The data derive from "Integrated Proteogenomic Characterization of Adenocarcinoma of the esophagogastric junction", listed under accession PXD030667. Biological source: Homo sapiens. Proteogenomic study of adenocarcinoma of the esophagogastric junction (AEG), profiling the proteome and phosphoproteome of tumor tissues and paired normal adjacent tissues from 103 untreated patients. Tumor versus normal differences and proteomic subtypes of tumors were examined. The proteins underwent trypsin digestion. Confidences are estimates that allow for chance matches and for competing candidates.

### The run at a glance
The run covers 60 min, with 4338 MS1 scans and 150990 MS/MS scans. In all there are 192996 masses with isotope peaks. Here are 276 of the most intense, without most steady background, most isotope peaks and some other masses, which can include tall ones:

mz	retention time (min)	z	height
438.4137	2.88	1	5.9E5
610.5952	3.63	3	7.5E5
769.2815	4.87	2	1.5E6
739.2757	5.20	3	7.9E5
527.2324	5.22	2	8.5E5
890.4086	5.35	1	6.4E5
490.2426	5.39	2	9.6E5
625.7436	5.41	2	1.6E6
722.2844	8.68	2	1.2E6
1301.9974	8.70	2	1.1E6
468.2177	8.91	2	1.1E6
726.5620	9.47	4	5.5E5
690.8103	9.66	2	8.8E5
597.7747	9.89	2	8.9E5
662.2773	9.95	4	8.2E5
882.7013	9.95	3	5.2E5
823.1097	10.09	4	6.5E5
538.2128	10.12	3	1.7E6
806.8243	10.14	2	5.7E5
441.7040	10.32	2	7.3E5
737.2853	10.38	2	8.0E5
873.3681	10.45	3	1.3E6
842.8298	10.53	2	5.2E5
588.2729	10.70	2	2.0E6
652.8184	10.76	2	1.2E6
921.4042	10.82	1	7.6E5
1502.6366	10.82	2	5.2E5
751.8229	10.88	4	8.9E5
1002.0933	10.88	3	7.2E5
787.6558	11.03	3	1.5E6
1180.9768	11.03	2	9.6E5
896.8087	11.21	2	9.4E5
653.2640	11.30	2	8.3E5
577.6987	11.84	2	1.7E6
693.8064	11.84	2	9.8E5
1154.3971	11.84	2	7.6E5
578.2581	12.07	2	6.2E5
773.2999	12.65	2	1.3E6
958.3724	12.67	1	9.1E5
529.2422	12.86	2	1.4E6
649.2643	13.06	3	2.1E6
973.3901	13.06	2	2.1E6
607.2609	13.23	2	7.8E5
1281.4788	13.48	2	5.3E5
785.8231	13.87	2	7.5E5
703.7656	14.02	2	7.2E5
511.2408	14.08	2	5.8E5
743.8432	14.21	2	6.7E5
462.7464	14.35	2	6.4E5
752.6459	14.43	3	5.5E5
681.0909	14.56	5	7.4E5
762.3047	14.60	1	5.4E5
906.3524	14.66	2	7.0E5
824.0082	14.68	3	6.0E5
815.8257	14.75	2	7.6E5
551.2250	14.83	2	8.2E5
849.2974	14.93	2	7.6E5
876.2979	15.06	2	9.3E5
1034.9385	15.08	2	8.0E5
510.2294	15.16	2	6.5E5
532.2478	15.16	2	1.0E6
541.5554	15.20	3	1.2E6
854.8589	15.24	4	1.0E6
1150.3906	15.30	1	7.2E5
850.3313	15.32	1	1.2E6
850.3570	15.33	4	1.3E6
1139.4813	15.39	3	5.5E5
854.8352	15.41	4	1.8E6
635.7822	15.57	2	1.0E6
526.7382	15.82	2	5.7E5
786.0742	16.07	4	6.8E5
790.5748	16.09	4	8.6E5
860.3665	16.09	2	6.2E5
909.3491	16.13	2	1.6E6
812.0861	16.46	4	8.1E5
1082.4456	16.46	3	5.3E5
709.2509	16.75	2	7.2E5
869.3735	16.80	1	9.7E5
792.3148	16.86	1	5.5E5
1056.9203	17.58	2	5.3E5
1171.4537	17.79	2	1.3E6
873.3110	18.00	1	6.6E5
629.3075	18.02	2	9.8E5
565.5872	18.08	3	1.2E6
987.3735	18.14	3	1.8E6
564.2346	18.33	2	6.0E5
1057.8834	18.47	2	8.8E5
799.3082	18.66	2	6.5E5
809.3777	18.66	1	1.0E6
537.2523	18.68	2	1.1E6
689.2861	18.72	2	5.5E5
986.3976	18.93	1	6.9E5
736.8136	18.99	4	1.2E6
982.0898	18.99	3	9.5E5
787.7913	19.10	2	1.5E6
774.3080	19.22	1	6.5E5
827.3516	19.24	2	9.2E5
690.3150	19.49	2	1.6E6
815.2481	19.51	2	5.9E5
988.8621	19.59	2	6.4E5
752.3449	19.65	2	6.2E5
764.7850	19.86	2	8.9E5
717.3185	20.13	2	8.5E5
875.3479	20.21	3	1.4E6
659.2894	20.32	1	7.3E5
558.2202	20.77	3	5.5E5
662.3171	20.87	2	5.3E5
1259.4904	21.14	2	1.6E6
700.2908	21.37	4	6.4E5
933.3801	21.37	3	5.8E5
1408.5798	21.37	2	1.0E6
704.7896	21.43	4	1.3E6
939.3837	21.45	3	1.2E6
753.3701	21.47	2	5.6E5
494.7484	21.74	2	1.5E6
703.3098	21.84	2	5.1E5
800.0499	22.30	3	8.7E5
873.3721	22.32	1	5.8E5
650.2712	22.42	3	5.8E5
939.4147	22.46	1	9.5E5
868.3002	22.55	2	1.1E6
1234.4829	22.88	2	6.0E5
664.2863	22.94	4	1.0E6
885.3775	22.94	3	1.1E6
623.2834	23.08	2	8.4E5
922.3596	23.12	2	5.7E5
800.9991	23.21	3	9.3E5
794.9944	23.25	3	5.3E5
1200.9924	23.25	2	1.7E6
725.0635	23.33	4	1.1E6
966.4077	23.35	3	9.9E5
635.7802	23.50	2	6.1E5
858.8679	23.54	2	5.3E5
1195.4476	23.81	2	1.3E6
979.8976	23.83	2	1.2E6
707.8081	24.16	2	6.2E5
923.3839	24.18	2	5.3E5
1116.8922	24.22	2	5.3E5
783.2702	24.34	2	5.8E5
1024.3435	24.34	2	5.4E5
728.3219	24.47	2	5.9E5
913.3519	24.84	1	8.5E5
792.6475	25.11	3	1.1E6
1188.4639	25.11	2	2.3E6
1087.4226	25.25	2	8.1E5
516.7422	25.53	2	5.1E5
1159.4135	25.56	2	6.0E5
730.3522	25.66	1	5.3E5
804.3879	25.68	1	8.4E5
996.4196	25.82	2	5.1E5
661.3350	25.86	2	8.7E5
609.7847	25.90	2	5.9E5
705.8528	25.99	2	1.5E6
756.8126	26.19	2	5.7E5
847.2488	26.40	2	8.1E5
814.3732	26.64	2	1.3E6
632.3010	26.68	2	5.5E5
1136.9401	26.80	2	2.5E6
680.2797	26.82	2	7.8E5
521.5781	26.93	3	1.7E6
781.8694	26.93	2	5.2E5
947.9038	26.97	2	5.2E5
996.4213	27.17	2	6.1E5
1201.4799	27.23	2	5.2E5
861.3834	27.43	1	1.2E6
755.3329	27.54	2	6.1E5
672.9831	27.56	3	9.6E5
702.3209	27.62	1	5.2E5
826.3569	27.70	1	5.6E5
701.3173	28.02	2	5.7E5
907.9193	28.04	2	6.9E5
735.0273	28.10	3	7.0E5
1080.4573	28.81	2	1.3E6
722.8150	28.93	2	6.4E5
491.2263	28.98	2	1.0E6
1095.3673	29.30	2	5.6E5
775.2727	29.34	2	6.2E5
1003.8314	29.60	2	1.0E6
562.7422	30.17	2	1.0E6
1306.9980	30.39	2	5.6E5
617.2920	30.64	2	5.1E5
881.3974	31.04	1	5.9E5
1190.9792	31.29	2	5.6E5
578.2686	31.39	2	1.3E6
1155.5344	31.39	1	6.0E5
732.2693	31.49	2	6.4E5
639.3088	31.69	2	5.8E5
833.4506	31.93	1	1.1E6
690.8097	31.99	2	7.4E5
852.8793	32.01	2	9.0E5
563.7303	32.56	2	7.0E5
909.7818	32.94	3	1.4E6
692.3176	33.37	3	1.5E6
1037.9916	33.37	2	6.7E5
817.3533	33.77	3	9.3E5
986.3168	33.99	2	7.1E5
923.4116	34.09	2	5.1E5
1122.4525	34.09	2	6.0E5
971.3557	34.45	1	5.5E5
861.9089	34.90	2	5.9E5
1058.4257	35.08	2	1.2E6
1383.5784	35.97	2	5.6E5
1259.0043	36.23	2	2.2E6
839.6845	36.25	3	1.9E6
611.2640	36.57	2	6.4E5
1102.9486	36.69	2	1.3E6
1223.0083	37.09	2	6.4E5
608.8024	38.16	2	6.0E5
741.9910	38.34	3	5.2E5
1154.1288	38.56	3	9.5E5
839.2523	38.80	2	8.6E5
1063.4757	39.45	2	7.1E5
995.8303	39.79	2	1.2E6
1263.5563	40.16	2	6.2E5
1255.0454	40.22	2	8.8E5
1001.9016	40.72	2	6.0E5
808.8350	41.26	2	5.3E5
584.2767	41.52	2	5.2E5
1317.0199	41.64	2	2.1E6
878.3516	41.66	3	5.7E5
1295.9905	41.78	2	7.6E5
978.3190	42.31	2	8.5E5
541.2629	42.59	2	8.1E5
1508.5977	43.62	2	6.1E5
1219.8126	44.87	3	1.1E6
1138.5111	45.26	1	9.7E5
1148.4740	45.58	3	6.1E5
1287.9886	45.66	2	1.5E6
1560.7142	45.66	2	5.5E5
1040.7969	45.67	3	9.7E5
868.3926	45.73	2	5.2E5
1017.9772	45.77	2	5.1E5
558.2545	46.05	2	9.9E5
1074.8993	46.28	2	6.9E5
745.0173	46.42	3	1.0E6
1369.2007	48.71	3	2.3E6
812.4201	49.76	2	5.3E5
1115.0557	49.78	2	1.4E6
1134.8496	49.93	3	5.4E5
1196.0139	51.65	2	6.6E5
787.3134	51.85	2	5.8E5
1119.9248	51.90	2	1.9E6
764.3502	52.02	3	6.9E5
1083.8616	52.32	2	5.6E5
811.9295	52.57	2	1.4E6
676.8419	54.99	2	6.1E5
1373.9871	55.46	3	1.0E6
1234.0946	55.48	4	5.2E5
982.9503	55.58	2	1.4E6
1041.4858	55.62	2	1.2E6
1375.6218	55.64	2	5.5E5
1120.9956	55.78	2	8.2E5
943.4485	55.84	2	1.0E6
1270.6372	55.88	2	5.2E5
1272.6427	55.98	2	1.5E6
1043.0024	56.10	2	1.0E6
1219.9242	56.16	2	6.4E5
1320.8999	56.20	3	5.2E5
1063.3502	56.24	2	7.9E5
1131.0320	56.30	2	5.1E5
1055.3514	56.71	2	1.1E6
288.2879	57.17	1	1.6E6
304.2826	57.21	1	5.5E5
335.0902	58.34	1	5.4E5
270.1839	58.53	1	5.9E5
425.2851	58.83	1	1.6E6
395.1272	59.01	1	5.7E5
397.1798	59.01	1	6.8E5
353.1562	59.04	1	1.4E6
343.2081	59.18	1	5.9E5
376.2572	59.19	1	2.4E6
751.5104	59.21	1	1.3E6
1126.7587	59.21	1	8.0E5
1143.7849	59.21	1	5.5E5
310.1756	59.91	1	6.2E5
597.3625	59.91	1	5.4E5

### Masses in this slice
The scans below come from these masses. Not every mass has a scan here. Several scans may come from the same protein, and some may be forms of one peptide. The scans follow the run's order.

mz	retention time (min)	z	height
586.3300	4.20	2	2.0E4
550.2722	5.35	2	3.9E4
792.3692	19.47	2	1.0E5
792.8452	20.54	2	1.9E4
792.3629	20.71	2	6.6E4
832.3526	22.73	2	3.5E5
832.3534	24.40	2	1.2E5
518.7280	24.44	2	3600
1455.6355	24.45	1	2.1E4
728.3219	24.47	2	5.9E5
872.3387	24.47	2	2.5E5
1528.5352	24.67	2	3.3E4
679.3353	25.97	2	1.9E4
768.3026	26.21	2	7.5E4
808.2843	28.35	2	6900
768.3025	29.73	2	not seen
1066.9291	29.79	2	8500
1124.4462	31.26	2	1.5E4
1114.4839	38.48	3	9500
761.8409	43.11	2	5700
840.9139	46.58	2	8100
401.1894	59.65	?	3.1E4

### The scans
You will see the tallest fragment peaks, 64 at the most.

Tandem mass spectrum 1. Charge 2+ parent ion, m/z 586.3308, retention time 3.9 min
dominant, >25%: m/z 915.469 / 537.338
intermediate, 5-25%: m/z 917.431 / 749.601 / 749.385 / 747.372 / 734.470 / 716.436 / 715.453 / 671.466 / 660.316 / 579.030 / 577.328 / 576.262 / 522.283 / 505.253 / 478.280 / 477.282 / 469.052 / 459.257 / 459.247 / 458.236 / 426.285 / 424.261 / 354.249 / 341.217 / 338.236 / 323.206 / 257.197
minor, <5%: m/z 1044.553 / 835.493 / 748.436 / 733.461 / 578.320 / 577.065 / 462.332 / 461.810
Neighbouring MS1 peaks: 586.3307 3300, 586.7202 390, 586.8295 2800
Marked peaks:
  341.22 y3 +PPK
  747.37 y6 +PKT(ph)
  915.47 y8 +PA
  458.24 y8²⁺
  522.28 y9²⁺ +K
  257.20 b2 +KK
  354.25 b3 +P
  323.21 y3-H2O
  733.46 b7-H3PO4
  537.34 p-H3PO4²⁺
  577.33 p-H2O²⁺
First choice: KKPAPKT(ph)PPK, high, 99%
From: Myosin light chain kinase, smooth muscle (MYLK, Q15746)

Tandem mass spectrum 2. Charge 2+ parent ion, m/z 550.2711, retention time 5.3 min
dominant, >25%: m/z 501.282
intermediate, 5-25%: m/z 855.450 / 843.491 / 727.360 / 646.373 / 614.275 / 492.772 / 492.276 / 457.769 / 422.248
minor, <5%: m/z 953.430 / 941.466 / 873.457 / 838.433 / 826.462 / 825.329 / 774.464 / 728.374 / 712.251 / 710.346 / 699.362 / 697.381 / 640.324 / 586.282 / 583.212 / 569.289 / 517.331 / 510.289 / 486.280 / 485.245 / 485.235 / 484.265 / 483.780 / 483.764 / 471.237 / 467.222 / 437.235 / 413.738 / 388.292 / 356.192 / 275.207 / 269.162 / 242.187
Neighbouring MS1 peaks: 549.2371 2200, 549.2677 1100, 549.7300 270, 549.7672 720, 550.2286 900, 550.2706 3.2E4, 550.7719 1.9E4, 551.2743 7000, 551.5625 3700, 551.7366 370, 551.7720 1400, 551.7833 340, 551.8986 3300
Marked peaks:
  275.21 y2 +KK
  388.29 y3 +L
  517.33 y4 +E
  646.37 y5 +E
  774.46 y6 +K
  941.47 y7 +S(ph)
  471.24 y7²⁺
  583.21 b5
  712.25 b6 +E
  825.33 b7 +L
  953.43 b8 +K
  843.49 y7-H3PO4
  422.25 y7-H3PO4²⁺
  457.77 y8-H3PO4²⁺
  356.19 b4-H3PO4
  485.24 b5-H3PO4
  614.28 b6-H3PO4
  727.36 b7-H3PO4
  855.45 b8-H3PO4
  501.28 p-H3PO4²⁺
  242.19 int. LK
First choice: SAS(ph)KEELKK, high, 99%
From: Myosin light chain kinase, smooth muscle (MYLK, Q15746)

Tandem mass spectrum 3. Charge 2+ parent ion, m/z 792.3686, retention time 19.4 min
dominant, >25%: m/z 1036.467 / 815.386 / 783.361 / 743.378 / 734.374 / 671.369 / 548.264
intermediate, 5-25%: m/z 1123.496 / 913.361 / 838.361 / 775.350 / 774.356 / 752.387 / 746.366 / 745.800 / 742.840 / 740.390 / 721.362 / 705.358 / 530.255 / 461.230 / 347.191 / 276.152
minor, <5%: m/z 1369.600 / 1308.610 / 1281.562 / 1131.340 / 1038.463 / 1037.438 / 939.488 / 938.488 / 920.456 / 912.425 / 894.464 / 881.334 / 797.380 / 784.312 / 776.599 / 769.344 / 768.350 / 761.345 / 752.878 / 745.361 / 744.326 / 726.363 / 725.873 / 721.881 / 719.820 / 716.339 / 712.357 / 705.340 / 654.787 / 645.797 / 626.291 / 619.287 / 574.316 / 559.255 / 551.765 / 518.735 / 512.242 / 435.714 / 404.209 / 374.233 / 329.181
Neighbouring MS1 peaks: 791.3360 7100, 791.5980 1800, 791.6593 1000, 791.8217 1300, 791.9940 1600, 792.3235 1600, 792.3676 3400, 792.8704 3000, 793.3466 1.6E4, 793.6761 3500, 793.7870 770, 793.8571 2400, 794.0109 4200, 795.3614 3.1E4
Marked peaks:
  276.15 y2 +EK
  347.19 y3 +A
  574.32 y5 +LN
  671.37 y6 +P
  838.36 y7 +S(ph)
  1036.47 y9 +PT
  518.74 y9²⁺
  1281.56 y12 +TGS
  404.21 b4
  461.23 b5 +G
  548.26 b6 +S
  746.37 b8 +PT
  913.36 b9 +S(ph)
  1123.50 b11 +PL
  654.79 b13²⁺ +NA
  329.18 y3-H2O
  740.39 y7-H3PO4
  938.49 y9-H3PO4
  530.26 b6-H2O
  815.39 b9-H3PO4
  912.43 b10-H3PO4
  743.38 p-H3PO4²⁺
  783.36 p-H2O²⁺
First choice: KSSTGSPTS(ph)PLNAEK, high, 99%
From: Myosin light chain kinase, smooth muscle (MYLK, Q15746)

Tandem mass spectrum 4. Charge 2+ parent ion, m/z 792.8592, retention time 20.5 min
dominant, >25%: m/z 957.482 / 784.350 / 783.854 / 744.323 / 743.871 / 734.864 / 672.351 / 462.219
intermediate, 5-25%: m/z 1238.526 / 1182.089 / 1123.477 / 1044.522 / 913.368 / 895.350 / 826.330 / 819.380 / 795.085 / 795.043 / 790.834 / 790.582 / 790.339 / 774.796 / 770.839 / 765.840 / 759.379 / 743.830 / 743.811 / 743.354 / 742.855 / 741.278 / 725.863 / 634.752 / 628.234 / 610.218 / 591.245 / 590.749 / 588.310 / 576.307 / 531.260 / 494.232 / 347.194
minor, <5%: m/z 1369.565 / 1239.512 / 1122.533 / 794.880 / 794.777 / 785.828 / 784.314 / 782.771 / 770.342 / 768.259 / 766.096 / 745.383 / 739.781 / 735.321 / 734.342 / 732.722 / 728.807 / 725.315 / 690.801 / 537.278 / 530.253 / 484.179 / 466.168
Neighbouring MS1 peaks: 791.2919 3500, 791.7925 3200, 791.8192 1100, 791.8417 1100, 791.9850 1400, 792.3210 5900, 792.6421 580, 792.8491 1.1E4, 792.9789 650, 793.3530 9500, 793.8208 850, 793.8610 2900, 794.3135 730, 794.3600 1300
Against scan 3, this peptide measures about 0.98 Da heavier. Shared peaks include scan 3's b9 and y3. Moved by the same mass: scan 3's y6 to 672.35.
Marked peaks:
  347.19 y3 +AEK
  462.22 y4 +N(deam)
  672.35 y6 +PL
  759.38 y7 +S
  957.48 y9 +PT
  1044.52 y10 +S
  1369.57 y13 +ST(ph)G
  728.81 y14²⁺ +S
  484.18 b4
  628.23 b6 +GS
  826.33 b8 +PT
  913.37 b9 +S
  1238.53 b12 +PLN(deam)
  466.17 b4-H2O
  530.25 b6-H3PO4
  610.22 b6-H2O
  895.35 b9-H2O
  743.87 p-H3PO4²⁺
  783.85 p-H2O²⁺
  784.35 p-NH3²⁺
First choice: KSST(ph)GSPTSPLN(deam)AEK, low, 60%
From: Myosin light chain kinase, smooth muscle (MYLK, Q15746), if the peptide is right

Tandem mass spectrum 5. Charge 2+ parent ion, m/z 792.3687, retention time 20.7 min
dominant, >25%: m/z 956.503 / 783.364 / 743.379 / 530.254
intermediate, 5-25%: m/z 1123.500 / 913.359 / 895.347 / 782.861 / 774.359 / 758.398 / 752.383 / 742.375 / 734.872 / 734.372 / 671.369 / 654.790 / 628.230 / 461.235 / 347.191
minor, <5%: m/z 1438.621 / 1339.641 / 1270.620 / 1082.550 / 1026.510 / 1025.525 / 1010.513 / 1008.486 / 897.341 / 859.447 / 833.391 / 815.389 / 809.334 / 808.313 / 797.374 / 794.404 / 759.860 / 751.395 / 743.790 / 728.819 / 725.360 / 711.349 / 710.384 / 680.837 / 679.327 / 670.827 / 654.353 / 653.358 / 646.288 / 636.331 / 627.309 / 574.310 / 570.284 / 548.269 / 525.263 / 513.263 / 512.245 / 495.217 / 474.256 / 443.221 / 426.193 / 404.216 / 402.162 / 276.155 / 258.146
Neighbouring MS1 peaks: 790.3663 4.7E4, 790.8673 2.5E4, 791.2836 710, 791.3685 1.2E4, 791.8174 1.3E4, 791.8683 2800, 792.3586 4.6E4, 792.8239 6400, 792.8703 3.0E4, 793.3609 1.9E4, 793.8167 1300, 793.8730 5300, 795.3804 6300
The same precursor as scan 3. A modification may sit on another residue here, which would move the fragments between the two sites. Shared peaks include that scan's b5, b9, b11, b13²⁺, y2, y3, y5 and y6.
Marked peaks:
  276.16 y2 +EK
  347.19 y3 +A
  574.31 y5 +LN
  671.37 y6 +P
  758.40 y7 +S
  859.45 y8 +T
  956.50 y9 +P
  404.22 b4
  461.24 b5 +G
  628.23 b6 +S(ph)
  913.36 b9 +PTS
  1123.50 b11 +PL
  654.79 b13²⁺ +NA
  258.15 y2-H2O
  653.36 y6-H2O
  654.35 y6-NH3
  1082.55 y11-H3PO4
  1270.62 y13-H3PO4
  1438.62 y14-NH3
  679.33 y14-H3PO4²⁺
  443.22 b5-H2O
  530.25 b6-H3PO4
  627.31 b7-H3PO4
  808.31 b8-H2O
  815.39 b9-H3PO4
  895.35 b9-H2O
  1025.53 b11-H3PO4
  513.26 b11-H3PO4²⁺
  570.28 b12-H3PO4²⁺
  646.29 b13-NH3²⁺
  1339.64 b14-H3PO4
  743.38 p-H3PO4²⁺
  783.36 p-H2O²⁺
  525.26 int. PLNAE
First choice: KSSTGS(ph)PTSPLNAEK, medium, 80%; else KSS(ph)TGSPTSPLNAEK, very low, 10%; else KSST(ph)GSPTSPLNAEK, very low, 5%
From: Myosin light chain kinase, smooth muscle (MYLK, Q15746)

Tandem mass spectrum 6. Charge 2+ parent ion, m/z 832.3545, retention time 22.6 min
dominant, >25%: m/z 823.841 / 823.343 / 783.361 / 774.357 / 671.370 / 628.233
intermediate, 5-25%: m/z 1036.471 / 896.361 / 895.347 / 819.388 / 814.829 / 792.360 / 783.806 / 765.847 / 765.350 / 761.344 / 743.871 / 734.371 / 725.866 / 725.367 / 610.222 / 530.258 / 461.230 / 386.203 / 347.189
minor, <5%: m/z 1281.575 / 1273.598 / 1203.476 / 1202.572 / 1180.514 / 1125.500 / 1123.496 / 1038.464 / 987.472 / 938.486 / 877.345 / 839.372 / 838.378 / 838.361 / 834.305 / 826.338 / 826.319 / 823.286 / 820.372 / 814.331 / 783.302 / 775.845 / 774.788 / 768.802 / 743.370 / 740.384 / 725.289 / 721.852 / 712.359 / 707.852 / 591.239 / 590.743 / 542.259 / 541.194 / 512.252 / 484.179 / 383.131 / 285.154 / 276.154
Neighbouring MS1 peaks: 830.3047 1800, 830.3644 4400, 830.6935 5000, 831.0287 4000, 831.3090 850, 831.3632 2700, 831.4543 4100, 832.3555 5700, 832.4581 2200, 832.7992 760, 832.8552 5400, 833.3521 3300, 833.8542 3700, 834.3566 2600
Against scan 3, the neutral mass is about 79.97 Da heavier. The peaks in common include scan 3's y2, y3, y6, y7, y9 and y12. Shifted by that mass: scan 3's b4 to 484.18, b5 to 541.19, b6 to 628.23, b8 to 826.34, b11 to 1203.48.
Marked peaks:
  276.15 y2 +EK
  347.19 y3 +A
  461.23 y4 +N
  671.37 y6 +PL
  838.38 y7 +S(ph)
  1036.47 y9 +PT
  1123.50 y10 +S
  1180.51 y11 +G
  1281.58 y12 +T
  383.13 b3 +KS(ph)S
  484.18 b4 +T
  541.19 b5 +G
  628.23 b6 +S
  725.29 b7 +P
  826.34 b8 +T
  1203.48 b11 +S(ph)PL
  740.38 y7-H3PO4
  820.37 y7-H2O
  938.49 y9-H3PO4
  285.15 b3-H3PO4
  386.20 b4-H3PO4
  530.26 b6-H3PO4
  610.22 b6-H2O
  895.35 b9-H3PO4
  783.36 p-H3PO4²⁺
  823.34 p-H2O²⁺
  823.84 p-NH3²⁺
First choice: KS(ph)STGSPTS(ph)PLNAEK, medium, 70%; else KSS(ph)TGSPTS(ph)PLNAEK, very low, 25%
From: Myosin light chain kinase, smooth muscle (MYLK, Q15746)

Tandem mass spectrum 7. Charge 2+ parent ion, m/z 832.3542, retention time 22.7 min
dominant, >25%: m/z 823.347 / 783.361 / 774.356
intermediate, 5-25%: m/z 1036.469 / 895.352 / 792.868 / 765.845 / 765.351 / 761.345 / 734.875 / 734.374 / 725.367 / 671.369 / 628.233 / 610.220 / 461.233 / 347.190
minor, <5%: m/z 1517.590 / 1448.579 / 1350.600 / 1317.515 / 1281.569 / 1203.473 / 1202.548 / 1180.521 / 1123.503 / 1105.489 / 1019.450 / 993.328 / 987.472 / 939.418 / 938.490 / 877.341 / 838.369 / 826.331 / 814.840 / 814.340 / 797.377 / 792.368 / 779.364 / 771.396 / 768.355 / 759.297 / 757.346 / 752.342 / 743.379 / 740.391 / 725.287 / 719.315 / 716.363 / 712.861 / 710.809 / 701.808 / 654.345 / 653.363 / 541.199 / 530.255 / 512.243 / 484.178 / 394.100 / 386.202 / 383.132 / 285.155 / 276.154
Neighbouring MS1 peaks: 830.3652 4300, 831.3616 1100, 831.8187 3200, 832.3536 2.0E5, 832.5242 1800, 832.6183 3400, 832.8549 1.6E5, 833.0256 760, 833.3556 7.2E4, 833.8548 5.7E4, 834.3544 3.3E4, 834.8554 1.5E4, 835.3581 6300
Relative to scan 3, the neutral mass is about 79.97 Da heavier. Shared peaks include that scan's y2, y3, y6, y7, y9 and y12. Moved by the same mass: scan 3's b4 to 484.18, b5 to 541.20, b6 to 628.23, b8 to 826.33, b9 to 993.33.
Marked peaks:
  276.15 y2 +EK
  347.19 y3 +A
  461.23 y4 +N
  671.37 y6 +PL
  838.37 y7 +S(ph)
  939.42 y8 +T
  1036.47 y9 +P
  1123.50 y10 +S
  1180.52 y11 +G
  1281.57 y12 +T
  1448.58 y13 +S(ph)
  383.13 b3 +KSS(ph)
  484.18 b4 +T
  541.20 b5 +G
  628.23 b6 +S
  725.29 b7 +P
  826.33 b8 +T
  993.33 b9 +S(ph)
  1203.47 b11 +PL
  1317.52 b12 +N
  1517.59 b14 +AE
  759.30 b14²⁺
  653.36 y6-H2O
  654.35 y6-NH3
  740.39 y7-H3PO4
  938.49 y9-H3PO4
  1019.45 y9-NH3
  1350.60 y13-H3PO4
  719.32 y14-H3PO4²⁺
  285.16 b3-H3PO4
  386.20 b4-H3PO4
  530.26 b6-H3PO4
  610.22 b6-H2O
  895.35 b9-H3PO4
  1105.49 b11-H3PO4
  783.36 p-H3PO4²⁺
  823.35 p-H2O²⁺
First choice: KSS(ph)TGSPTS(ph)PLNAEK, medium, 80%; else KS(ph)STGSPTS(ph)PLNAEK, very low, 20%
From: Myosin light chain kinase, smooth muscle (MYLK, Q15746)

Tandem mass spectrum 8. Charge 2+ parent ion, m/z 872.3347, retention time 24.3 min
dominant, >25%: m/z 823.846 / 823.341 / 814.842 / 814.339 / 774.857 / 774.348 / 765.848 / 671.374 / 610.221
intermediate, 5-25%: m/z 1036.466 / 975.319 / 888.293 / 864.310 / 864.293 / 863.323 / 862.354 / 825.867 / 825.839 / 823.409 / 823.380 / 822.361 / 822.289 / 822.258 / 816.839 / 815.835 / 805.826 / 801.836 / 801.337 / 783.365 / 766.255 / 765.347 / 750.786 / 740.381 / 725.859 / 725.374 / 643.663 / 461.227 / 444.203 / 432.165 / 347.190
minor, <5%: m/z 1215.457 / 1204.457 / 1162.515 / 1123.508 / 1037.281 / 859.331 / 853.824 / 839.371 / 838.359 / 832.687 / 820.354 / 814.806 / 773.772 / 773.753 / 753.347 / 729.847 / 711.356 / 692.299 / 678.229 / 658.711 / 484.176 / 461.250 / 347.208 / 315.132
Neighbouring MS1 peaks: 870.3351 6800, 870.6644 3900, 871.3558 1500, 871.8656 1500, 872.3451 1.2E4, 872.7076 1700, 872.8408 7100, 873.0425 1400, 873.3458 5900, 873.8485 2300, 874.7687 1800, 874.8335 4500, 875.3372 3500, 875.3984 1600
Marked peaks:
  347.19 y3 +AEK
  461.23 y4 +N
  671.37 y6 +PL
  838.36 y7 +S(ph)
  1036.47 y9 +PT
  484.18 b4
  444.20 y4-NH3
  740.38 y7-H3PO4
  820.35 y7-H2O
  1162.52 y11-H3PO4
  610.22 b6-H3PO4
  888.29 b8-H2O
  975.32 b9-H3PO4
  823.34 p-H3PO4²⁺
  863.32 p-H2O²⁺
  823.85 p-H3PO4²⁺+i
First choice: KS(ph)STGS(ph)PTS(ph)PLNAEK, very low, 30%; else KSS(ph)TGS(ph)PTS(ph)PLNAEK, very low, 20%; else KSST(ph)GS(ph)PTS(ph)PLNAEK, very low, 10%; else KS(ph)S(ph)TGSPTS(ph)PLNAEK, very low, 5%
From: Myosin light chain kinase, smooth muscle (MYLK, Q15746), if the peptide is right

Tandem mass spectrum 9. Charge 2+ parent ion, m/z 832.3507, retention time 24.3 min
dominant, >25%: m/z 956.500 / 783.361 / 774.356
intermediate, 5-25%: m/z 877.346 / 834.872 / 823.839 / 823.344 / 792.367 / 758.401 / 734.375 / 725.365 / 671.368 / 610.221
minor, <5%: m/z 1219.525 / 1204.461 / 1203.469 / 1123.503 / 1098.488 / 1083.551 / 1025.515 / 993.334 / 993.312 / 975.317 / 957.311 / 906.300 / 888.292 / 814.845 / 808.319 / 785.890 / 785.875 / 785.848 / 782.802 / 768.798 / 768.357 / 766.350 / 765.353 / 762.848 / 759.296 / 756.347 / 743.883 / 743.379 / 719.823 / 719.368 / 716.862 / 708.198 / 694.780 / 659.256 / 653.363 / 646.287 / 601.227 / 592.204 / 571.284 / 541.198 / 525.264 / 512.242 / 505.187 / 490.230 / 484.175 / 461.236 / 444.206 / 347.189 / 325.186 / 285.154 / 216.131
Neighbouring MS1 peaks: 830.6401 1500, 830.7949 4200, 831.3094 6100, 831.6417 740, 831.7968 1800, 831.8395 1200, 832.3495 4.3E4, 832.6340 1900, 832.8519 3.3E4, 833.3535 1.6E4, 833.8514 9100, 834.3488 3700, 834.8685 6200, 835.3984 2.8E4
Against scan 3, the neutral mass is about 79.96 Da heavier. Shared peaks include scan 3's y3 and y6. Moved by the same mass, divided by the ion's charge: that scan's b4 to 484.18, b5 to 541.20, b9 to 993.33, b11 to 1203.47, b13²⁺ to 694.78.
Marked peaks:
  347.19 y3 +AEK
  461.24 y4 +N
  671.37 y6 +PL
  758.40 y7 +S
  956.50 y9 +PT
  1123.50 y10 +S(ph)
  216.13 b2 +KS
  484.18 b4 +S(ph)T
  541.20 b5 +G
  708.20 b6 +S(ph)
  906.30 b8 +PT
  993.33 b9 +S
  1203.47 b11 +PL
  659.26 b12²⁺ +N
  694.78 b13²⁺ +A
  759.30 b14²⁺ +E
  444.21 y4-NH3
  653.36 y6-H2O
  1025.52 y10-H3PO4
  285.15 b3-H3PO4
  610.22 b6-H3PO4
  808.32 b8-H3PO4
  888.29 b8-H2O
  975.32 b9-H2O
  1219.53 b12-H3PO4
  783.36 p-H3PO4²⁺
  823.34 p-H2O²⁺
  823.84 p-NH3²⁺
  325.19 int. PLN
  525.26 int. PLNAE
First choice: KSS(ph)TGS(ph)PTSPLNAEK, medium, 70%; else KS(ph)STGS(ph)PTSPLNAEK, very low, 20%; else KSST(ph)GS(ph)PTSPLNAEK, very low, 10%
From: Myosin light chain kinase, smooth muscle (MYLK, Q15746)

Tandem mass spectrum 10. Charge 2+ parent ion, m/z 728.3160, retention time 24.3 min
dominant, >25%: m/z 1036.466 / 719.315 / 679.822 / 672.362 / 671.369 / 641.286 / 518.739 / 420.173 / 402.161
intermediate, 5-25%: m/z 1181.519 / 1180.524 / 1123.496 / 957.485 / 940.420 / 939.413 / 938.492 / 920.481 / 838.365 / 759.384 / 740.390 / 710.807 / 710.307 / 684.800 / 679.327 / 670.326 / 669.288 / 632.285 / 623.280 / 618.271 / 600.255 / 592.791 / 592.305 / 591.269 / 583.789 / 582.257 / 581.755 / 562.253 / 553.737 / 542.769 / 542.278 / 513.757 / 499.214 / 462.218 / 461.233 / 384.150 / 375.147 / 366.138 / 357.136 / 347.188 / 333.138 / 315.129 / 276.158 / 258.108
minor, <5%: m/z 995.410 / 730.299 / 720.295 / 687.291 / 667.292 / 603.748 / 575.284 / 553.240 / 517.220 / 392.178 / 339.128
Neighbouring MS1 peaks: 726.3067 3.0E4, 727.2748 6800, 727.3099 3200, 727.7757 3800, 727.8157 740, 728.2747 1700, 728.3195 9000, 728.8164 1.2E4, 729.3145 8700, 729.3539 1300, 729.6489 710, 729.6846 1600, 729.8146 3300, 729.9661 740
Compared with scan 3, this peptide measures about 128.11 Da lighter. Shared peaks include that scan's y2, y3, y6, y7, y9 and y9²⁺. Moved by the same mass: scan 3's b8 to 618.27 (b7 here), b11 to 995.41 (b10 here).
Marked peaks:
  276.16 y2 +EK
  347.19 y3 +A
  461.23 y4 +N
  671.37 y6 +PL
  838.37 y7 +S(ph)
  939.41 y8 +T
  1036.47 y9 +P
  518.74 y9²⁺
  1123.50 y10 +S
  562.25 y10²⁺
  1180.52 y11 +G
  641.29 y12²⁺ +T
  684.80 y13²⁺ +S
  333.14 b4
  420.17 b5 +S
  517.22 b6 +P
  618.27 b7 +T
  995.41 b10 +S(ph)PL
  740.39 y7-H3PO4
  938.49 y9-H3PO4
  553.74 y10-NH3²⁺
  581.76 y11-H2O²⁺
  592.31 y12-H3PO4²⁺
  632.29 y12-H2O²⁺
  258.11 b3-H2O
  315.13 b4-H2O
  402.16 b5-H2O
  499.21 b6-H2O
  600.26 b7-H2O
  687.29 b8-H3PO4
  392.18 a5
  679.33 p-H3PO4²⁺
  719.32 p-H2O²⁺
  1181.52 y11+i
First choice: SSTGSPTS(ph)PLNAEK, high, 99%
From: Myosin light chain kinase, smooth muscle (MYLK, Q15746)

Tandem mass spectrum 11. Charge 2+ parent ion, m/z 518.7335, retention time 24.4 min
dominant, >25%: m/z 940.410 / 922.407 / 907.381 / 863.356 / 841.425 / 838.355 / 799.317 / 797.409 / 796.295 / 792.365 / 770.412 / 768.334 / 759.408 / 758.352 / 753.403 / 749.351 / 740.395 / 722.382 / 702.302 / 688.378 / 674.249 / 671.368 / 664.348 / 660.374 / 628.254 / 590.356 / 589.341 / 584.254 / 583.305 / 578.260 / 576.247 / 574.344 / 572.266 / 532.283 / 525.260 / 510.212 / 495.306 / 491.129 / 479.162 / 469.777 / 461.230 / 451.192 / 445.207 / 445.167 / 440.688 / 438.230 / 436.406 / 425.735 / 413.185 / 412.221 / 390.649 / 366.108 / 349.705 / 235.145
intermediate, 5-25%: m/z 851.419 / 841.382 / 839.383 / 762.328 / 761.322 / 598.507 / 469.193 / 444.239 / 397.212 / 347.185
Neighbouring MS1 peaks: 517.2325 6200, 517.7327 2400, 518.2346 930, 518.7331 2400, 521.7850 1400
Against scan 10, the neutral mass is about 419.16 Da lighter. Shared peaks include that scan's y4, y6 and y7. Shifted by that mass: scan 10's b10 to 576.25 (b5 here).
Marked peaks:
  461.23 y4
  671.37 y6 +PL
  838.36 y7 +S(ph)
  366.11 b3 +PTS(ph)
  576.25 b5 +PL
  761.32 b7 +NA
  740.40 y7-H3PO4
  841.43 y8-H3PO4
  922.41 y8-NH3
First choice: PTS(ph)PLNAEK, fairly high, 90%; else PT(ph)SPLNAEK, very low, 5%
From: Myosin light chain kinase, smooth muscle (MYLK, Q15746)

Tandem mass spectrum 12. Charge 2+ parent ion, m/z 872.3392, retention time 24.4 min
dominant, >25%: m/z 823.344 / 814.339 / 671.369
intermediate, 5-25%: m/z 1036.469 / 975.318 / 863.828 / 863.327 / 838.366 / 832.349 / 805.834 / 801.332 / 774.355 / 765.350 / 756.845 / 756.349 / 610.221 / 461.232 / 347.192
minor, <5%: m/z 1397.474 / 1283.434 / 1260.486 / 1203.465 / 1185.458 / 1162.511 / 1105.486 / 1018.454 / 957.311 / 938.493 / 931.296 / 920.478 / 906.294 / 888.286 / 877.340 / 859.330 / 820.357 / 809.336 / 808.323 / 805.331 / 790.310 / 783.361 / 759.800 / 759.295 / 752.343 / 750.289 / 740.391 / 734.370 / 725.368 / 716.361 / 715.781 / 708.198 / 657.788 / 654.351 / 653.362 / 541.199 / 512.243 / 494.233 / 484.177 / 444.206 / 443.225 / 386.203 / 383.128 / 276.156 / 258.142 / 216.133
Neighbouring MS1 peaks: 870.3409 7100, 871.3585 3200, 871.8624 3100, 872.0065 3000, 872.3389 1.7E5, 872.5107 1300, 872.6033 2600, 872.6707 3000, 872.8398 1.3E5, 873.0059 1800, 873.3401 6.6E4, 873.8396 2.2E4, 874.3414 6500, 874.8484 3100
Compared with scan 3, the neutral mass is about 159.94 Da heavier. The peaks in common include scan 3's y2, y3, y6, y7 and y9. Shifted by that mass: that scan's b6 to 708.20, b8 to 906.29, b11 to 1283.43.
Marked peaks:
  276.16 y2 +EK
  347.19 y3 +A
  461.23 y4 +N
  671.37 y6 +PL
  838.37 y7 +S(ph)
  1036.47 y9 +PT
  1203.47 y10 +S(ph)
  1260.49 y11 +G
  216.13 b2 +KS
  383.13 b3 +S(ph)
  484.18 b4 +T
  541.20 b5 +G
  708.20 b6 +S(ph)
  906.29 b8 +PT
  1283.43 b11 +S(ph)PL
  1397.47 b12 +N
  258.14 y2-H2O
  444.21 y4-NH3
  653.36 y6-H2O
  654.35 y6-NH3
  740.39 y7-H3PO4
  820.36 y7-H2O
  938.49 y9-H3PO4
  1018.45 y9-H2O
  1105.49 y10-H3PO4
  1162.51 y11-H3PO4
  715.78 y13-H3PO4²⁺
  759.30 y14-H3PO4²⁺
  386.20 b4-H3PO4
  443.23 b5-H3PO4
  610.22 b6-H3PO4
  808.32 b8-H3PO4
  888.29 b8-H2O
  975.32 b9-H3PO4
  1185.46 b11-H3PO4
  750.29 b14-H3PO4²⁺
  823.34 p-H3PO4²⁺
  863.33 p-H2O²⁺
  863.83 p-NH3²⁺
  759.80 y14-H3PO4²⁺+i
First choice: KSS(ph)TGS(ph)PTS(ph)PLNAEK, medium, 80%; else KSST(ph)GS(ph)PTS(ph)PLNAEK, very low, 15%; else KS(ph)STGS(ph)PTS(ph)PLNAEK, very low, 5%
From: Myosin light chain kinase, smooth muscle (MYLK, Q15746)

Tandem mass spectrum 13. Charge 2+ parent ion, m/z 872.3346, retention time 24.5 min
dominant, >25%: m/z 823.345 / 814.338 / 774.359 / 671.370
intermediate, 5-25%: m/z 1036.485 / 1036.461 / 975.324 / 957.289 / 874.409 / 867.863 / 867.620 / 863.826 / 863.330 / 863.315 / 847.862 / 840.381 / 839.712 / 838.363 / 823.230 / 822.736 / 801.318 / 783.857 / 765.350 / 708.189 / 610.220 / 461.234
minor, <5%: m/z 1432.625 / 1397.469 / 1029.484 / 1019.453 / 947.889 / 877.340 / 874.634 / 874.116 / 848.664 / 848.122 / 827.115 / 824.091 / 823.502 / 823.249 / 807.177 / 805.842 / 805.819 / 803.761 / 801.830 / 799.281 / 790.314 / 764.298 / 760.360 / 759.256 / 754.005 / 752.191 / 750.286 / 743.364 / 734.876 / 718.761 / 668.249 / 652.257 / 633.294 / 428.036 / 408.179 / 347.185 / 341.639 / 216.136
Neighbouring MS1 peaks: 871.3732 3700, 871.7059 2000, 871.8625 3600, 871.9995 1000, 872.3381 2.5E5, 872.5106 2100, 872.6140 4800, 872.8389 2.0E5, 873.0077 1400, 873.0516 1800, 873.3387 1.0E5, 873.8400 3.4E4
Marked peaks:
  347.19 y3 +AEK
  461.23 y4 +N
  671.37 y6 +PL
  838.36 y7 +S(ph)
  1036.46 y9 +PT
  216.14 b2 +KS
  708.19 b6
  1397.47 b12
  799.28 b14²⁺ +AE
  1019.45 y9-NH3
  610.22 b6-H3PO4
  975.32 b9-H3PO4
  750.29 b14-H3PO4²⁺
  823.35 p-H3PO4²⁺
  863.33 p-H2O²⁺
  863.83 p-NH3²⁺
First choice: KSS(ph)TGS(ph)PTS(ph)PLNAEK, very low, 20%; else KSST(ph)GS(ph)PTS(ph)PLNAEK, very low, 15%; else KS(ph)STGS(ph)PTS(ph)PLNAEK, very low, 10%
From: Myosin light chain kinase, smooth muscle (MYLK, Q15746), if the peptide is right

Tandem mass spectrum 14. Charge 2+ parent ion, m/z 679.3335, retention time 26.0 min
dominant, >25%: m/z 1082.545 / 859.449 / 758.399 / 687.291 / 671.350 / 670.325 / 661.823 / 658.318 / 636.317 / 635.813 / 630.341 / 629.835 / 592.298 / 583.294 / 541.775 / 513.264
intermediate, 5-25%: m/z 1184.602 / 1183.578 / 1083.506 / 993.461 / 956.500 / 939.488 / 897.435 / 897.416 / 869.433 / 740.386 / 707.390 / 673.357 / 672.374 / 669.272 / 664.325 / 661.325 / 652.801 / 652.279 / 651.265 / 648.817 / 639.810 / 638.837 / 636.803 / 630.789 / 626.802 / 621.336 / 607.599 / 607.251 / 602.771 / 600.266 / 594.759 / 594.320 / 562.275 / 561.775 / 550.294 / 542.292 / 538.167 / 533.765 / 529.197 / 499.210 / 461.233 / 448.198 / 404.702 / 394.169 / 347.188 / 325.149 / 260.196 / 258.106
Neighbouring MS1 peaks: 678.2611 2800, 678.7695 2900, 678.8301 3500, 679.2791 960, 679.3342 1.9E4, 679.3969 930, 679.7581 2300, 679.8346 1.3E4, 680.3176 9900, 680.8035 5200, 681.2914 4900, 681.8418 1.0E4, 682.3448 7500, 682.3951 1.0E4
Against scan 10, this peptide measures about 97.97 Da lighter. Shared peaks include scan 10's y3 and y4. Moved by the same mass, divided by the ion's charge: that scan's b10 to 897.44, y10²⁺ to 513.26, y11 to 1082.55, y12²⁺ to 592.30, y13²⁺ to 635.81.
Marked peaks:
  347.19 y3 +AEK
  461.23 y4 +N
  758.40 y7 +SPL
  859.45 y8 +T
  956.50 y9 +P
  513.26 y10²⁺ +S(-h2o)
  1082.55 y11 +G
  541.78 y11²⁺
  1183.58 y12 +T
  592.30 y12²⁺
  635.81 y13²⁺ +S
  499.21 b6
  600.27 b7 +T
  687.29 b8 +S
  897.44 b10 +PL
  740.39 y7-H2O
  583.29 y12-H2O²⁺
  626.80 y13-H2O²⁺
  258.11 b3-H2O
  669.27 b8-H2O
  993.46 b11-H2O
  869.43 a10
  670.33 p-H2O²⁺
  325.15 int. TGS(-h2o)P
  636.32 y13²⁺+i
First choice: SSTGS(-h2o)PTSPLNAEK, fairly high, 90%
From: Myosin light chain kinase, smooth muscle (MYLK, Q15746)

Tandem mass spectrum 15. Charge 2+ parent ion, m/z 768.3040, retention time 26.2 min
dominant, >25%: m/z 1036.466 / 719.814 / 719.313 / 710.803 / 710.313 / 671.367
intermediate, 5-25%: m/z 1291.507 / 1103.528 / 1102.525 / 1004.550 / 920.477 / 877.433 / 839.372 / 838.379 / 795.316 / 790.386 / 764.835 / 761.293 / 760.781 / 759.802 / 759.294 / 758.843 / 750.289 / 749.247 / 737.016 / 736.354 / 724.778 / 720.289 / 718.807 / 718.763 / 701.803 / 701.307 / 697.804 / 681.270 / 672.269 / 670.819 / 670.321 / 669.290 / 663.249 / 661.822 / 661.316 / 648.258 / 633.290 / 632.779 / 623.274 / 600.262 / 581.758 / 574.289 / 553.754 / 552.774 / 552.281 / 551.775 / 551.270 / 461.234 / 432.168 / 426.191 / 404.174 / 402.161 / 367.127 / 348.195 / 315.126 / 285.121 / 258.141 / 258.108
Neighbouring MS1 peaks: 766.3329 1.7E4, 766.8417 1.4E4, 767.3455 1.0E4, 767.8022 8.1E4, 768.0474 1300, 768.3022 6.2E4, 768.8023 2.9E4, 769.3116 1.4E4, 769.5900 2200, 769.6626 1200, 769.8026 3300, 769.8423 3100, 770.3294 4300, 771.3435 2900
Against scan 10, the neutral mass is about 79.98 Da heavier. The peaks in common include scan 10's y4, y6, y7 and y9. Shifted by that mass, divided by the ion's charge: scan 10's y12²⁺ to 681.27, y13²⁺ to 724.78.
Marked peaks:
  461.23 y4
  671.37 y6 +PL
  838.38 y7 +S(ph)
  1036.47 y9 +PT
  681.27 y12²⁺ +TGS(ph)
  724.78 y13²⁺ +S
  258.14 y2-H2O
  581.76 y11-H3PO4²⁺
  672.27 y12-H2O²⁺
  258.11 b3-H2O
  315.13 b4-H2O
  402.16 b5-H3PO4
  600.26 b7-H3PO4
  1291.51 b13-H3PO4
  719.31 p-H3PO4²⁺
  759.29 p-H2O²⁺
  759.80 p-NH3²⁺
  719.81 p-H3PO4²⁺+i
First choice: SSTGS(ph)PTS(ph)PLNAEK, fairly high, 95%
From: Myosin light chain kinase, smooth muscle (MYLK, Q15746)

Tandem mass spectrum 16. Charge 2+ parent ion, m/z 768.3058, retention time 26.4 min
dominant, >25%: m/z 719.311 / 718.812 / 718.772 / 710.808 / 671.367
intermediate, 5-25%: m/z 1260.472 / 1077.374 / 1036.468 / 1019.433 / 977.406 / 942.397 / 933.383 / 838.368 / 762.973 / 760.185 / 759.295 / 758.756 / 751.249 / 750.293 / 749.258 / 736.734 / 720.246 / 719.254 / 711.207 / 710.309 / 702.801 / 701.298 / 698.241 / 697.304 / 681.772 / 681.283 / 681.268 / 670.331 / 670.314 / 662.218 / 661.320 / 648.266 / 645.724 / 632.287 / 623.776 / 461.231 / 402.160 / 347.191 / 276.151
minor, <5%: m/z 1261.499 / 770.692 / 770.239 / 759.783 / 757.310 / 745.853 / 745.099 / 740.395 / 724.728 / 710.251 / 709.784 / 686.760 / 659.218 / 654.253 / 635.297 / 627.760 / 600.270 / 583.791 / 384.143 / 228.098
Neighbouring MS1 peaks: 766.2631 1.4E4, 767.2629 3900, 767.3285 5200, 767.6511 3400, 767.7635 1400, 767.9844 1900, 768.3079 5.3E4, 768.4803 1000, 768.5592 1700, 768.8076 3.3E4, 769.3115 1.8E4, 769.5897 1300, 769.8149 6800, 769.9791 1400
Same precursor as scan 15 and at about the same time. The peaks in common include that scan's y4, y6, y7, y9 and y12²⁺.
Marked peaks:
  276.15 y2 +EK
  347.19 y3 +A
  461.23 y4 +N
  671.37 y6 +PL
  838.37 y7 +S(ph)
  1036.47 y9 +PT
  681.27 y12²⁺ +TGS(ph)
  698.24 b7
  740.40 y7-H3PO4
  1019.43 y9-NH3
  632.29 y12-H3PO4²⁺
  402.16 b5-H3PO4
  600.27 b7-H3PO4
  977.41 b10-H3PO4
  719.31 p-H3PO4²⁺
  759.30 p-H2O²⁺
  759.78 p-NH3²⁺
  681.77 y12²⁺+i
First choice: SSTGS(ph)PTS(ph)PLNAEK, fairly high, 95%
From: Myosin light chain kinase, smooth muscle (MYLK, Q15746)

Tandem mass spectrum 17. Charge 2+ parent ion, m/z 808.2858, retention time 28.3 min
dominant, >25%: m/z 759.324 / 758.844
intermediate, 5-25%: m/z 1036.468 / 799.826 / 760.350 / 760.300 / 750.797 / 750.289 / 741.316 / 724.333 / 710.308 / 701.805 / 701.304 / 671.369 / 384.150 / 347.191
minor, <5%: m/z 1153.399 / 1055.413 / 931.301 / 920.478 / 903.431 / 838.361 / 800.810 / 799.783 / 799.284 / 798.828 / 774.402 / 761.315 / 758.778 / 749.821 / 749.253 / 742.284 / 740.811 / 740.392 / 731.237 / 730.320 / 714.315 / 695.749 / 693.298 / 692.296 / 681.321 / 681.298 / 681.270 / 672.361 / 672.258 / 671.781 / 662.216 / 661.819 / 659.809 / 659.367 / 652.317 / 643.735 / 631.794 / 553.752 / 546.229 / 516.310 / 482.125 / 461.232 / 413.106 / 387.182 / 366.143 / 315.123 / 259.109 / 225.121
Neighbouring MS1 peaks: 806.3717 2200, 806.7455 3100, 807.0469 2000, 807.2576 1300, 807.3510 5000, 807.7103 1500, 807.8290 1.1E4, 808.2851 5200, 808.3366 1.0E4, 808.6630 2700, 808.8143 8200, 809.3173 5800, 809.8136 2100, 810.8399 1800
Marked peaks:
  347.19 y3 +AEK
  461.23 y4 +N
  671.37 y6 +PL
  838.36 y7 +S(ph)
  1036.47 y9 +PT
  681.27 y12²⁺ +TGS(ph)
  413.11 b4
  740.39 y7-H3PO4
  672.26 y12-H2O²⁺
  482.13 b5-H3PO4
  799.28 p-H2O²⁺
First choice: SS(ph)TGS(ph)PTS(ph)PLNAEK, low, 40%; else S(ph)STGS(ph)PTS(ph)PLNAEK, very low, 35%; else SST(ph)GS(ph)PTS(ph)PLNAEK, very low, 10%
From: Myosin light chain kinase, smooth muscle (MYLK, Q15746)

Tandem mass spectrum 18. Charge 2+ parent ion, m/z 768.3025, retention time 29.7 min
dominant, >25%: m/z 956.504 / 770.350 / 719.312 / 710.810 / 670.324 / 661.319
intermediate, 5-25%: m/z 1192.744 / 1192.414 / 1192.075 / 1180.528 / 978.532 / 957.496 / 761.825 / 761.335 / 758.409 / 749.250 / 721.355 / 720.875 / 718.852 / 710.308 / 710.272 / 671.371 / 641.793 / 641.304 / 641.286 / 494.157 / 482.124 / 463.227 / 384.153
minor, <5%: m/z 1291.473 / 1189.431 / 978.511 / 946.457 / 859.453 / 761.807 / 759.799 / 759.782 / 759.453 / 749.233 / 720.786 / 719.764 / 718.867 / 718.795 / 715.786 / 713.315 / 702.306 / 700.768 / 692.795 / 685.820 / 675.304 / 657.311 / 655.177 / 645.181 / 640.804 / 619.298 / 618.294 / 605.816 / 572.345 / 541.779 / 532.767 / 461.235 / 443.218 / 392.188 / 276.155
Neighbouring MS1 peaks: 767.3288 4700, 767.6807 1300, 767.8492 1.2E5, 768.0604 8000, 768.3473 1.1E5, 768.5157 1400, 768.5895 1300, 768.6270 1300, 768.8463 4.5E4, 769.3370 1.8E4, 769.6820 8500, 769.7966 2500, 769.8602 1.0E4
Same precursor as scan 16, but 3 min later. A modification may sit on another residue here, which would move the fragments between the two sites. Shared peaks include scan 16's y2, y4 and y6.
Marked peaks:
  276.16 y2 +EK
  461.24 y4 +NA
  671.37 y6 +PL
  758.41 y7 +S
  859.45 y8 +T
  956.50 y9 +P
  1180.53 y11 +GS(ph)
  641.29 y12²⁺ +T
  1189.43 b11
  443.22 y4-H2O
  541.78 y11-H3PO4²⁺
  482.12 b5-H3PO4
  719.31 p-H3PO4²⁺
  759.80 p-NH3²⁺
  641.79 y12²⁺+i
First choice: S(ph)STGS(ph)PTSPLNAEK, medium, 75%; else SS(ph)TGS(ph)PTSPLNAEK, very low, 20%
From: Myosin light chain kinase, smooth muscle (MYLK, Q15746)

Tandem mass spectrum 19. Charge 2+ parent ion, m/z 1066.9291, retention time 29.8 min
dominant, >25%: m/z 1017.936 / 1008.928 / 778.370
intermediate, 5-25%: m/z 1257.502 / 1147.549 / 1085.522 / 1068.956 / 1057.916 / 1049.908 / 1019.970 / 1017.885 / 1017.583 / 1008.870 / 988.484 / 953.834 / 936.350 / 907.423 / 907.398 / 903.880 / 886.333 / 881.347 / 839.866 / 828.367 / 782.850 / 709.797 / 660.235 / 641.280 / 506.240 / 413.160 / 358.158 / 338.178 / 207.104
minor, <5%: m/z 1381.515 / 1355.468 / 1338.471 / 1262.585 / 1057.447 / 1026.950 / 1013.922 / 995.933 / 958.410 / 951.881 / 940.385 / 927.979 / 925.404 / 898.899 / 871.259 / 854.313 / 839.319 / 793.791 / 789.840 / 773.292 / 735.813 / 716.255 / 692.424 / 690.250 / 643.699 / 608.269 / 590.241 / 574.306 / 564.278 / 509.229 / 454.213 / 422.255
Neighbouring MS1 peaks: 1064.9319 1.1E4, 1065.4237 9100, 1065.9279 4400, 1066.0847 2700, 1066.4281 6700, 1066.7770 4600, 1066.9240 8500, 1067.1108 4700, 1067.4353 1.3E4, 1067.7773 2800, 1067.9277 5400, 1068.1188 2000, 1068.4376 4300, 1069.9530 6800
Marked peaks:
  338.18 y2 +YR
  778.37 y6
  907.42 y7 +E
  358.16 b3 +EVE
  1355.47 b11
  1147.55 y9-NH3
  789.84 y13-H3PO4²⁺
  903.88 y15-H3PO4²⁺
  641.28 b6-H3PO4
  1257.50 b11-H3PO4
  1338.47 b11-NH3
  1017.94 p-H3PO4²⁺
  1057.92 p-H2O²⁺
First choice: EVEVS(ph)DDDEKEPEVDYR, fairly high, 90%
From: Myosin light chain kinase, smooth muscle (MYLK, Q15746)

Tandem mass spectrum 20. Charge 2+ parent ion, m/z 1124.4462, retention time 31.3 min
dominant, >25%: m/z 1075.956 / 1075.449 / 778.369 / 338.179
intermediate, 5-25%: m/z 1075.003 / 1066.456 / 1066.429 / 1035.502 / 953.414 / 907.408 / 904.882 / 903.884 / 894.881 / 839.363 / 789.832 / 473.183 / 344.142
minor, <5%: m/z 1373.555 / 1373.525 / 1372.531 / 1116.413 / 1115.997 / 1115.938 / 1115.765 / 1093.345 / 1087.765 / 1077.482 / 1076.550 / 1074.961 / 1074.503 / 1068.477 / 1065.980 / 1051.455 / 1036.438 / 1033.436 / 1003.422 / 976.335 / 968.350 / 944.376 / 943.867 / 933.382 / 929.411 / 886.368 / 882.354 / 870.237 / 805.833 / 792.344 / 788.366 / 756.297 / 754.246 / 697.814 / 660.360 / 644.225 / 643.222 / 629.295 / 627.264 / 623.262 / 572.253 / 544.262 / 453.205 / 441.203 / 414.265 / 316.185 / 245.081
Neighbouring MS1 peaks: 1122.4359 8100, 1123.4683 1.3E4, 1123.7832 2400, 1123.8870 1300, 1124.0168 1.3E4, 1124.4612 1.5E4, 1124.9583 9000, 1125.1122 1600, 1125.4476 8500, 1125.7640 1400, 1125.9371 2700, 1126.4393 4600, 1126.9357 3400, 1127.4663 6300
Against scan 19, the neutral mass is about 115.03 Da heavier. Shared peaks include scan 19's y2, y6 and y7. Moved by the same mass: scan 19's b3 to 473.18 (b4 here).
Marked peaks:
  338.18 y2 +YR
  453.21 y3 +D
  778.37 y6 +PEV
  907.41 y7 +E
  1035.50 y8 +K
  344.14 b3 +DEV
  473.18 b4 +E
  572.25 b5 +V
  789.83 y13-H3PO4²⁺
  839.36 y14-H3PO4²⁺
  903.88 y15-H3PO4²⁺
  943.87 y15-H2O²⁺
  953.41 y16-H3PO4²⁺
  756.30 b7-H3PO4
  1372.53 b12-H3PO4
  1075.45 p-H3PO4²⁺
  944.38 y15-H2O²⁺+i
  1075.96 p-H3PO4²⁺+i
  1373.53 b12-H3PO4+i
First choice: DEVEVS(ph)DDDEKEPEVDYR, high, 99%
From: Myosin light chain kinase, smooth muscle (MYLK, Q15746)

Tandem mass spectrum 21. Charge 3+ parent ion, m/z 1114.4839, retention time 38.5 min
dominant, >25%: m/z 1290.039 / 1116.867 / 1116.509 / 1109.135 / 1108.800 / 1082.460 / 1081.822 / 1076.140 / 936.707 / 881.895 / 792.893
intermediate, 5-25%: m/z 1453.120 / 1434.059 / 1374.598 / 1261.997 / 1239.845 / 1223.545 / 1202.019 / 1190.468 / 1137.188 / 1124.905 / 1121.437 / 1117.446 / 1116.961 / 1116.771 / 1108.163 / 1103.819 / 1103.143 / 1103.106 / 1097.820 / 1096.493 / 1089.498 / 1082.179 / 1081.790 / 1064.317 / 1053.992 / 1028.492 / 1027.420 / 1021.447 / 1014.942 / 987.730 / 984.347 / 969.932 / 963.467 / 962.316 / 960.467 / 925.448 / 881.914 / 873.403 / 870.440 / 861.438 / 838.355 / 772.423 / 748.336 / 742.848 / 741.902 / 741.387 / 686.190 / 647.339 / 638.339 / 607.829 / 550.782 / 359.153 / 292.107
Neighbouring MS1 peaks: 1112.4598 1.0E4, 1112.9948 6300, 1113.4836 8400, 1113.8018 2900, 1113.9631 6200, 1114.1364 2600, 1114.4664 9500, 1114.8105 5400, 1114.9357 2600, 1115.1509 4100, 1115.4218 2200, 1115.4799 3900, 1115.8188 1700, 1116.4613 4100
Marked peaks: nothing assigned
First choice: no reliable match

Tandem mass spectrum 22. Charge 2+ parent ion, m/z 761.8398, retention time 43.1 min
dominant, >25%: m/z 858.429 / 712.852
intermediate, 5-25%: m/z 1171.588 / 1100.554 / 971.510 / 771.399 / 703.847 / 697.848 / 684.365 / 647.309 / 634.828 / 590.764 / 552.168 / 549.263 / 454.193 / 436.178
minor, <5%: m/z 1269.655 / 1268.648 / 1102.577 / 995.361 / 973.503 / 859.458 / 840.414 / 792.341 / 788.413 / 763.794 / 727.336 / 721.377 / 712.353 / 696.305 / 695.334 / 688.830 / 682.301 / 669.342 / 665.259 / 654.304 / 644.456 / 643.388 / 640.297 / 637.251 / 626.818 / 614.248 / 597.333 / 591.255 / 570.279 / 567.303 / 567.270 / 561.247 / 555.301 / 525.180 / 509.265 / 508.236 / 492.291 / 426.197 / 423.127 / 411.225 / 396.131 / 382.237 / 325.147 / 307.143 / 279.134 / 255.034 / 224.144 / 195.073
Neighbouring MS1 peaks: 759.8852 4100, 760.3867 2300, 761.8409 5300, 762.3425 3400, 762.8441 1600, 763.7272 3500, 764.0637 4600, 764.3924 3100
Marked peaks:
  597.33 y5
  684.37 y6 +S
  771.40 y7 +S
  858.43 y8 +S
  971.51 y9 +L
  1100.55 y10 +E
  1171.59 y11 +A
  1268.65 y12 +P
  634.83 y12²⁺
  255.03 b2 +SS(ph)
  423.13 b4 +PA
  552.17 b5 +E
  665.26 b6 +L
  696.31 b13²⁺
  492.29 y4-H2O
  840.41 y8-H2O
  669.34 y13-H3PO4²⁺
  325.15 b4-H3PO4
  454.19 b5-H3PO4
  567.27 b6-H3PO4
  654.30 b7-H3PO4
  995.36 b10-H2O
  590.76 b12-H3PO4²⁺
  647.31 b13-H3PO4²⁺
  712.85 p-H3PO4²⁺
  411.23 int. PAEL
  1269.66 y12+i
First choice: SS(ph)PAELSSSSQHLL, fairly high, 85%; else S(ph)SPAELSSSSQHLL, very low, 10%
From: GRB2-associated-binding protein 2 (GAB2, Q9UQC2)

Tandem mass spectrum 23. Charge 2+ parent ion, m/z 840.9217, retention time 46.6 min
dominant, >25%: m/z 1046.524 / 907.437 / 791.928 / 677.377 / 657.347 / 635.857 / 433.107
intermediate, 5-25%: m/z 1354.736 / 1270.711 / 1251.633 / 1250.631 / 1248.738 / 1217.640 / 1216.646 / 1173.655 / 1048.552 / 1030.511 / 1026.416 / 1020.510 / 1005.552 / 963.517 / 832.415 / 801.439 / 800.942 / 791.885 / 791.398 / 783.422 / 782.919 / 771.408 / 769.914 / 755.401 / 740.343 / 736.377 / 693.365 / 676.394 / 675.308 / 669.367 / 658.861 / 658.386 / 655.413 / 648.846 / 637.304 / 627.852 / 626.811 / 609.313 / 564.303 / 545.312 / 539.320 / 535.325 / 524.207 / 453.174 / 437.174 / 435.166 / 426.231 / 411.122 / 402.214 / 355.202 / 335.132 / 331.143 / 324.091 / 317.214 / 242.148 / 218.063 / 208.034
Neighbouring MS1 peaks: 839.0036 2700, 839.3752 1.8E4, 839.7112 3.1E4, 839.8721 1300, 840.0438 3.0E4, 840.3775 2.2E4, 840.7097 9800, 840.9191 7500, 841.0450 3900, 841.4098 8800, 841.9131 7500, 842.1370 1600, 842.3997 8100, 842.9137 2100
Marked peaks:
  907.44 y9
  1020.51 y10 +L
  1216.65 y12 +PV
  657.35 y13²⁺ +P
  832.42 y8-H2O
  648.85 y13-NH3²⁺
  676.39 b7-H3PO4
  963.52 b10-H3PO4
  791.93 p-H3PO4²⁺
  1217.64 y12+i
First choice: S(ph)SLPPVLGTESDATVK, medium, 75%; else SS(ph)LPPVLGTESDATVK, very low, 15%
From: Myosin light chain kinase, smooth muscle (MYLK, Q15746)

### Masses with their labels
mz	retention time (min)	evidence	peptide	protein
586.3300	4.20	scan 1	KKPAPKT(ph)PPK	MYLK
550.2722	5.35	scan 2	SAS(ph)KEELKK	MYLK
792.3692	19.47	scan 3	KSSTGSPTS(ph)PLNAEK	MYLK
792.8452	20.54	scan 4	KSST(ph)GSPTSPLN(deam)AEK (uncertain)	MYLK, if the peptide is right
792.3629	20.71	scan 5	KSSTGS(ph)PTSPLNAEK (site uncertain)	MYLK
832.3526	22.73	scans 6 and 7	KSS(ph)TGSPTS(ph)PLNAEK (site uncertain)	MYLK
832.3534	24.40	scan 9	KSS(ph)TGS(ph)PTSPLNAEK (site uncertain)	MYLK
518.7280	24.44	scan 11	PTS(ph)PLNAEK (site uncertain)	MYLK
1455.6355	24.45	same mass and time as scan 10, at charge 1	SSTGSPTS(ph)PLNAEK	MYLK
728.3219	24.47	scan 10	SSTGSPTS(ph)PLNAEK	MYLK
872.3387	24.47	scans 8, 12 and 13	KSS(ph)TGS(ph)PTS(ph)PLNAEK (site uncertain)	MYLK
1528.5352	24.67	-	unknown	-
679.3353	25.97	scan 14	SSTGS(-h2o)PTSPLNAEK	MYLK
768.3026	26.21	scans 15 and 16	SSTGS(ph)PTS(ph)PLNAEK	MYLK
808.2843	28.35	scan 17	SS(ph)TGS(ph)PTS(ph)PLNAEK (site uncertain)	MYLK
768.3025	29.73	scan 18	S(ph)STGS(ph)PTSPLNAEK (site uncertain)	MYLK
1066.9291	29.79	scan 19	EVEVS(ph)DDDEKEPEVDYR	MYLK
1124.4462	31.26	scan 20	DEVEVS(ph)DDDEKEPEVDYR	MYLK
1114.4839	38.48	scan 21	unknown	-
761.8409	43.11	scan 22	SS(ph)PAELSSSSQHLL (site uncertain)	GAB2
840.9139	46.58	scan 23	S(ph)SLPPVLGTESDATVK (site uncertain)	MYLK
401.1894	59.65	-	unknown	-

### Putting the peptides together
- Scans 1, 2, 3, 5, 6, 7, 9, 10, 11, 12, 14, 15, 16, 17, 18, 19, 20 and 23: 8 peptides of Myosin light chain kinase, smooth muscle (MYLK, Q15746). These scans cover residues 1061-1069, 1208-1233, 1433-1450 and 1771-1785 of its 1914 residues. Scans 4, 8 and 13 may belong here too.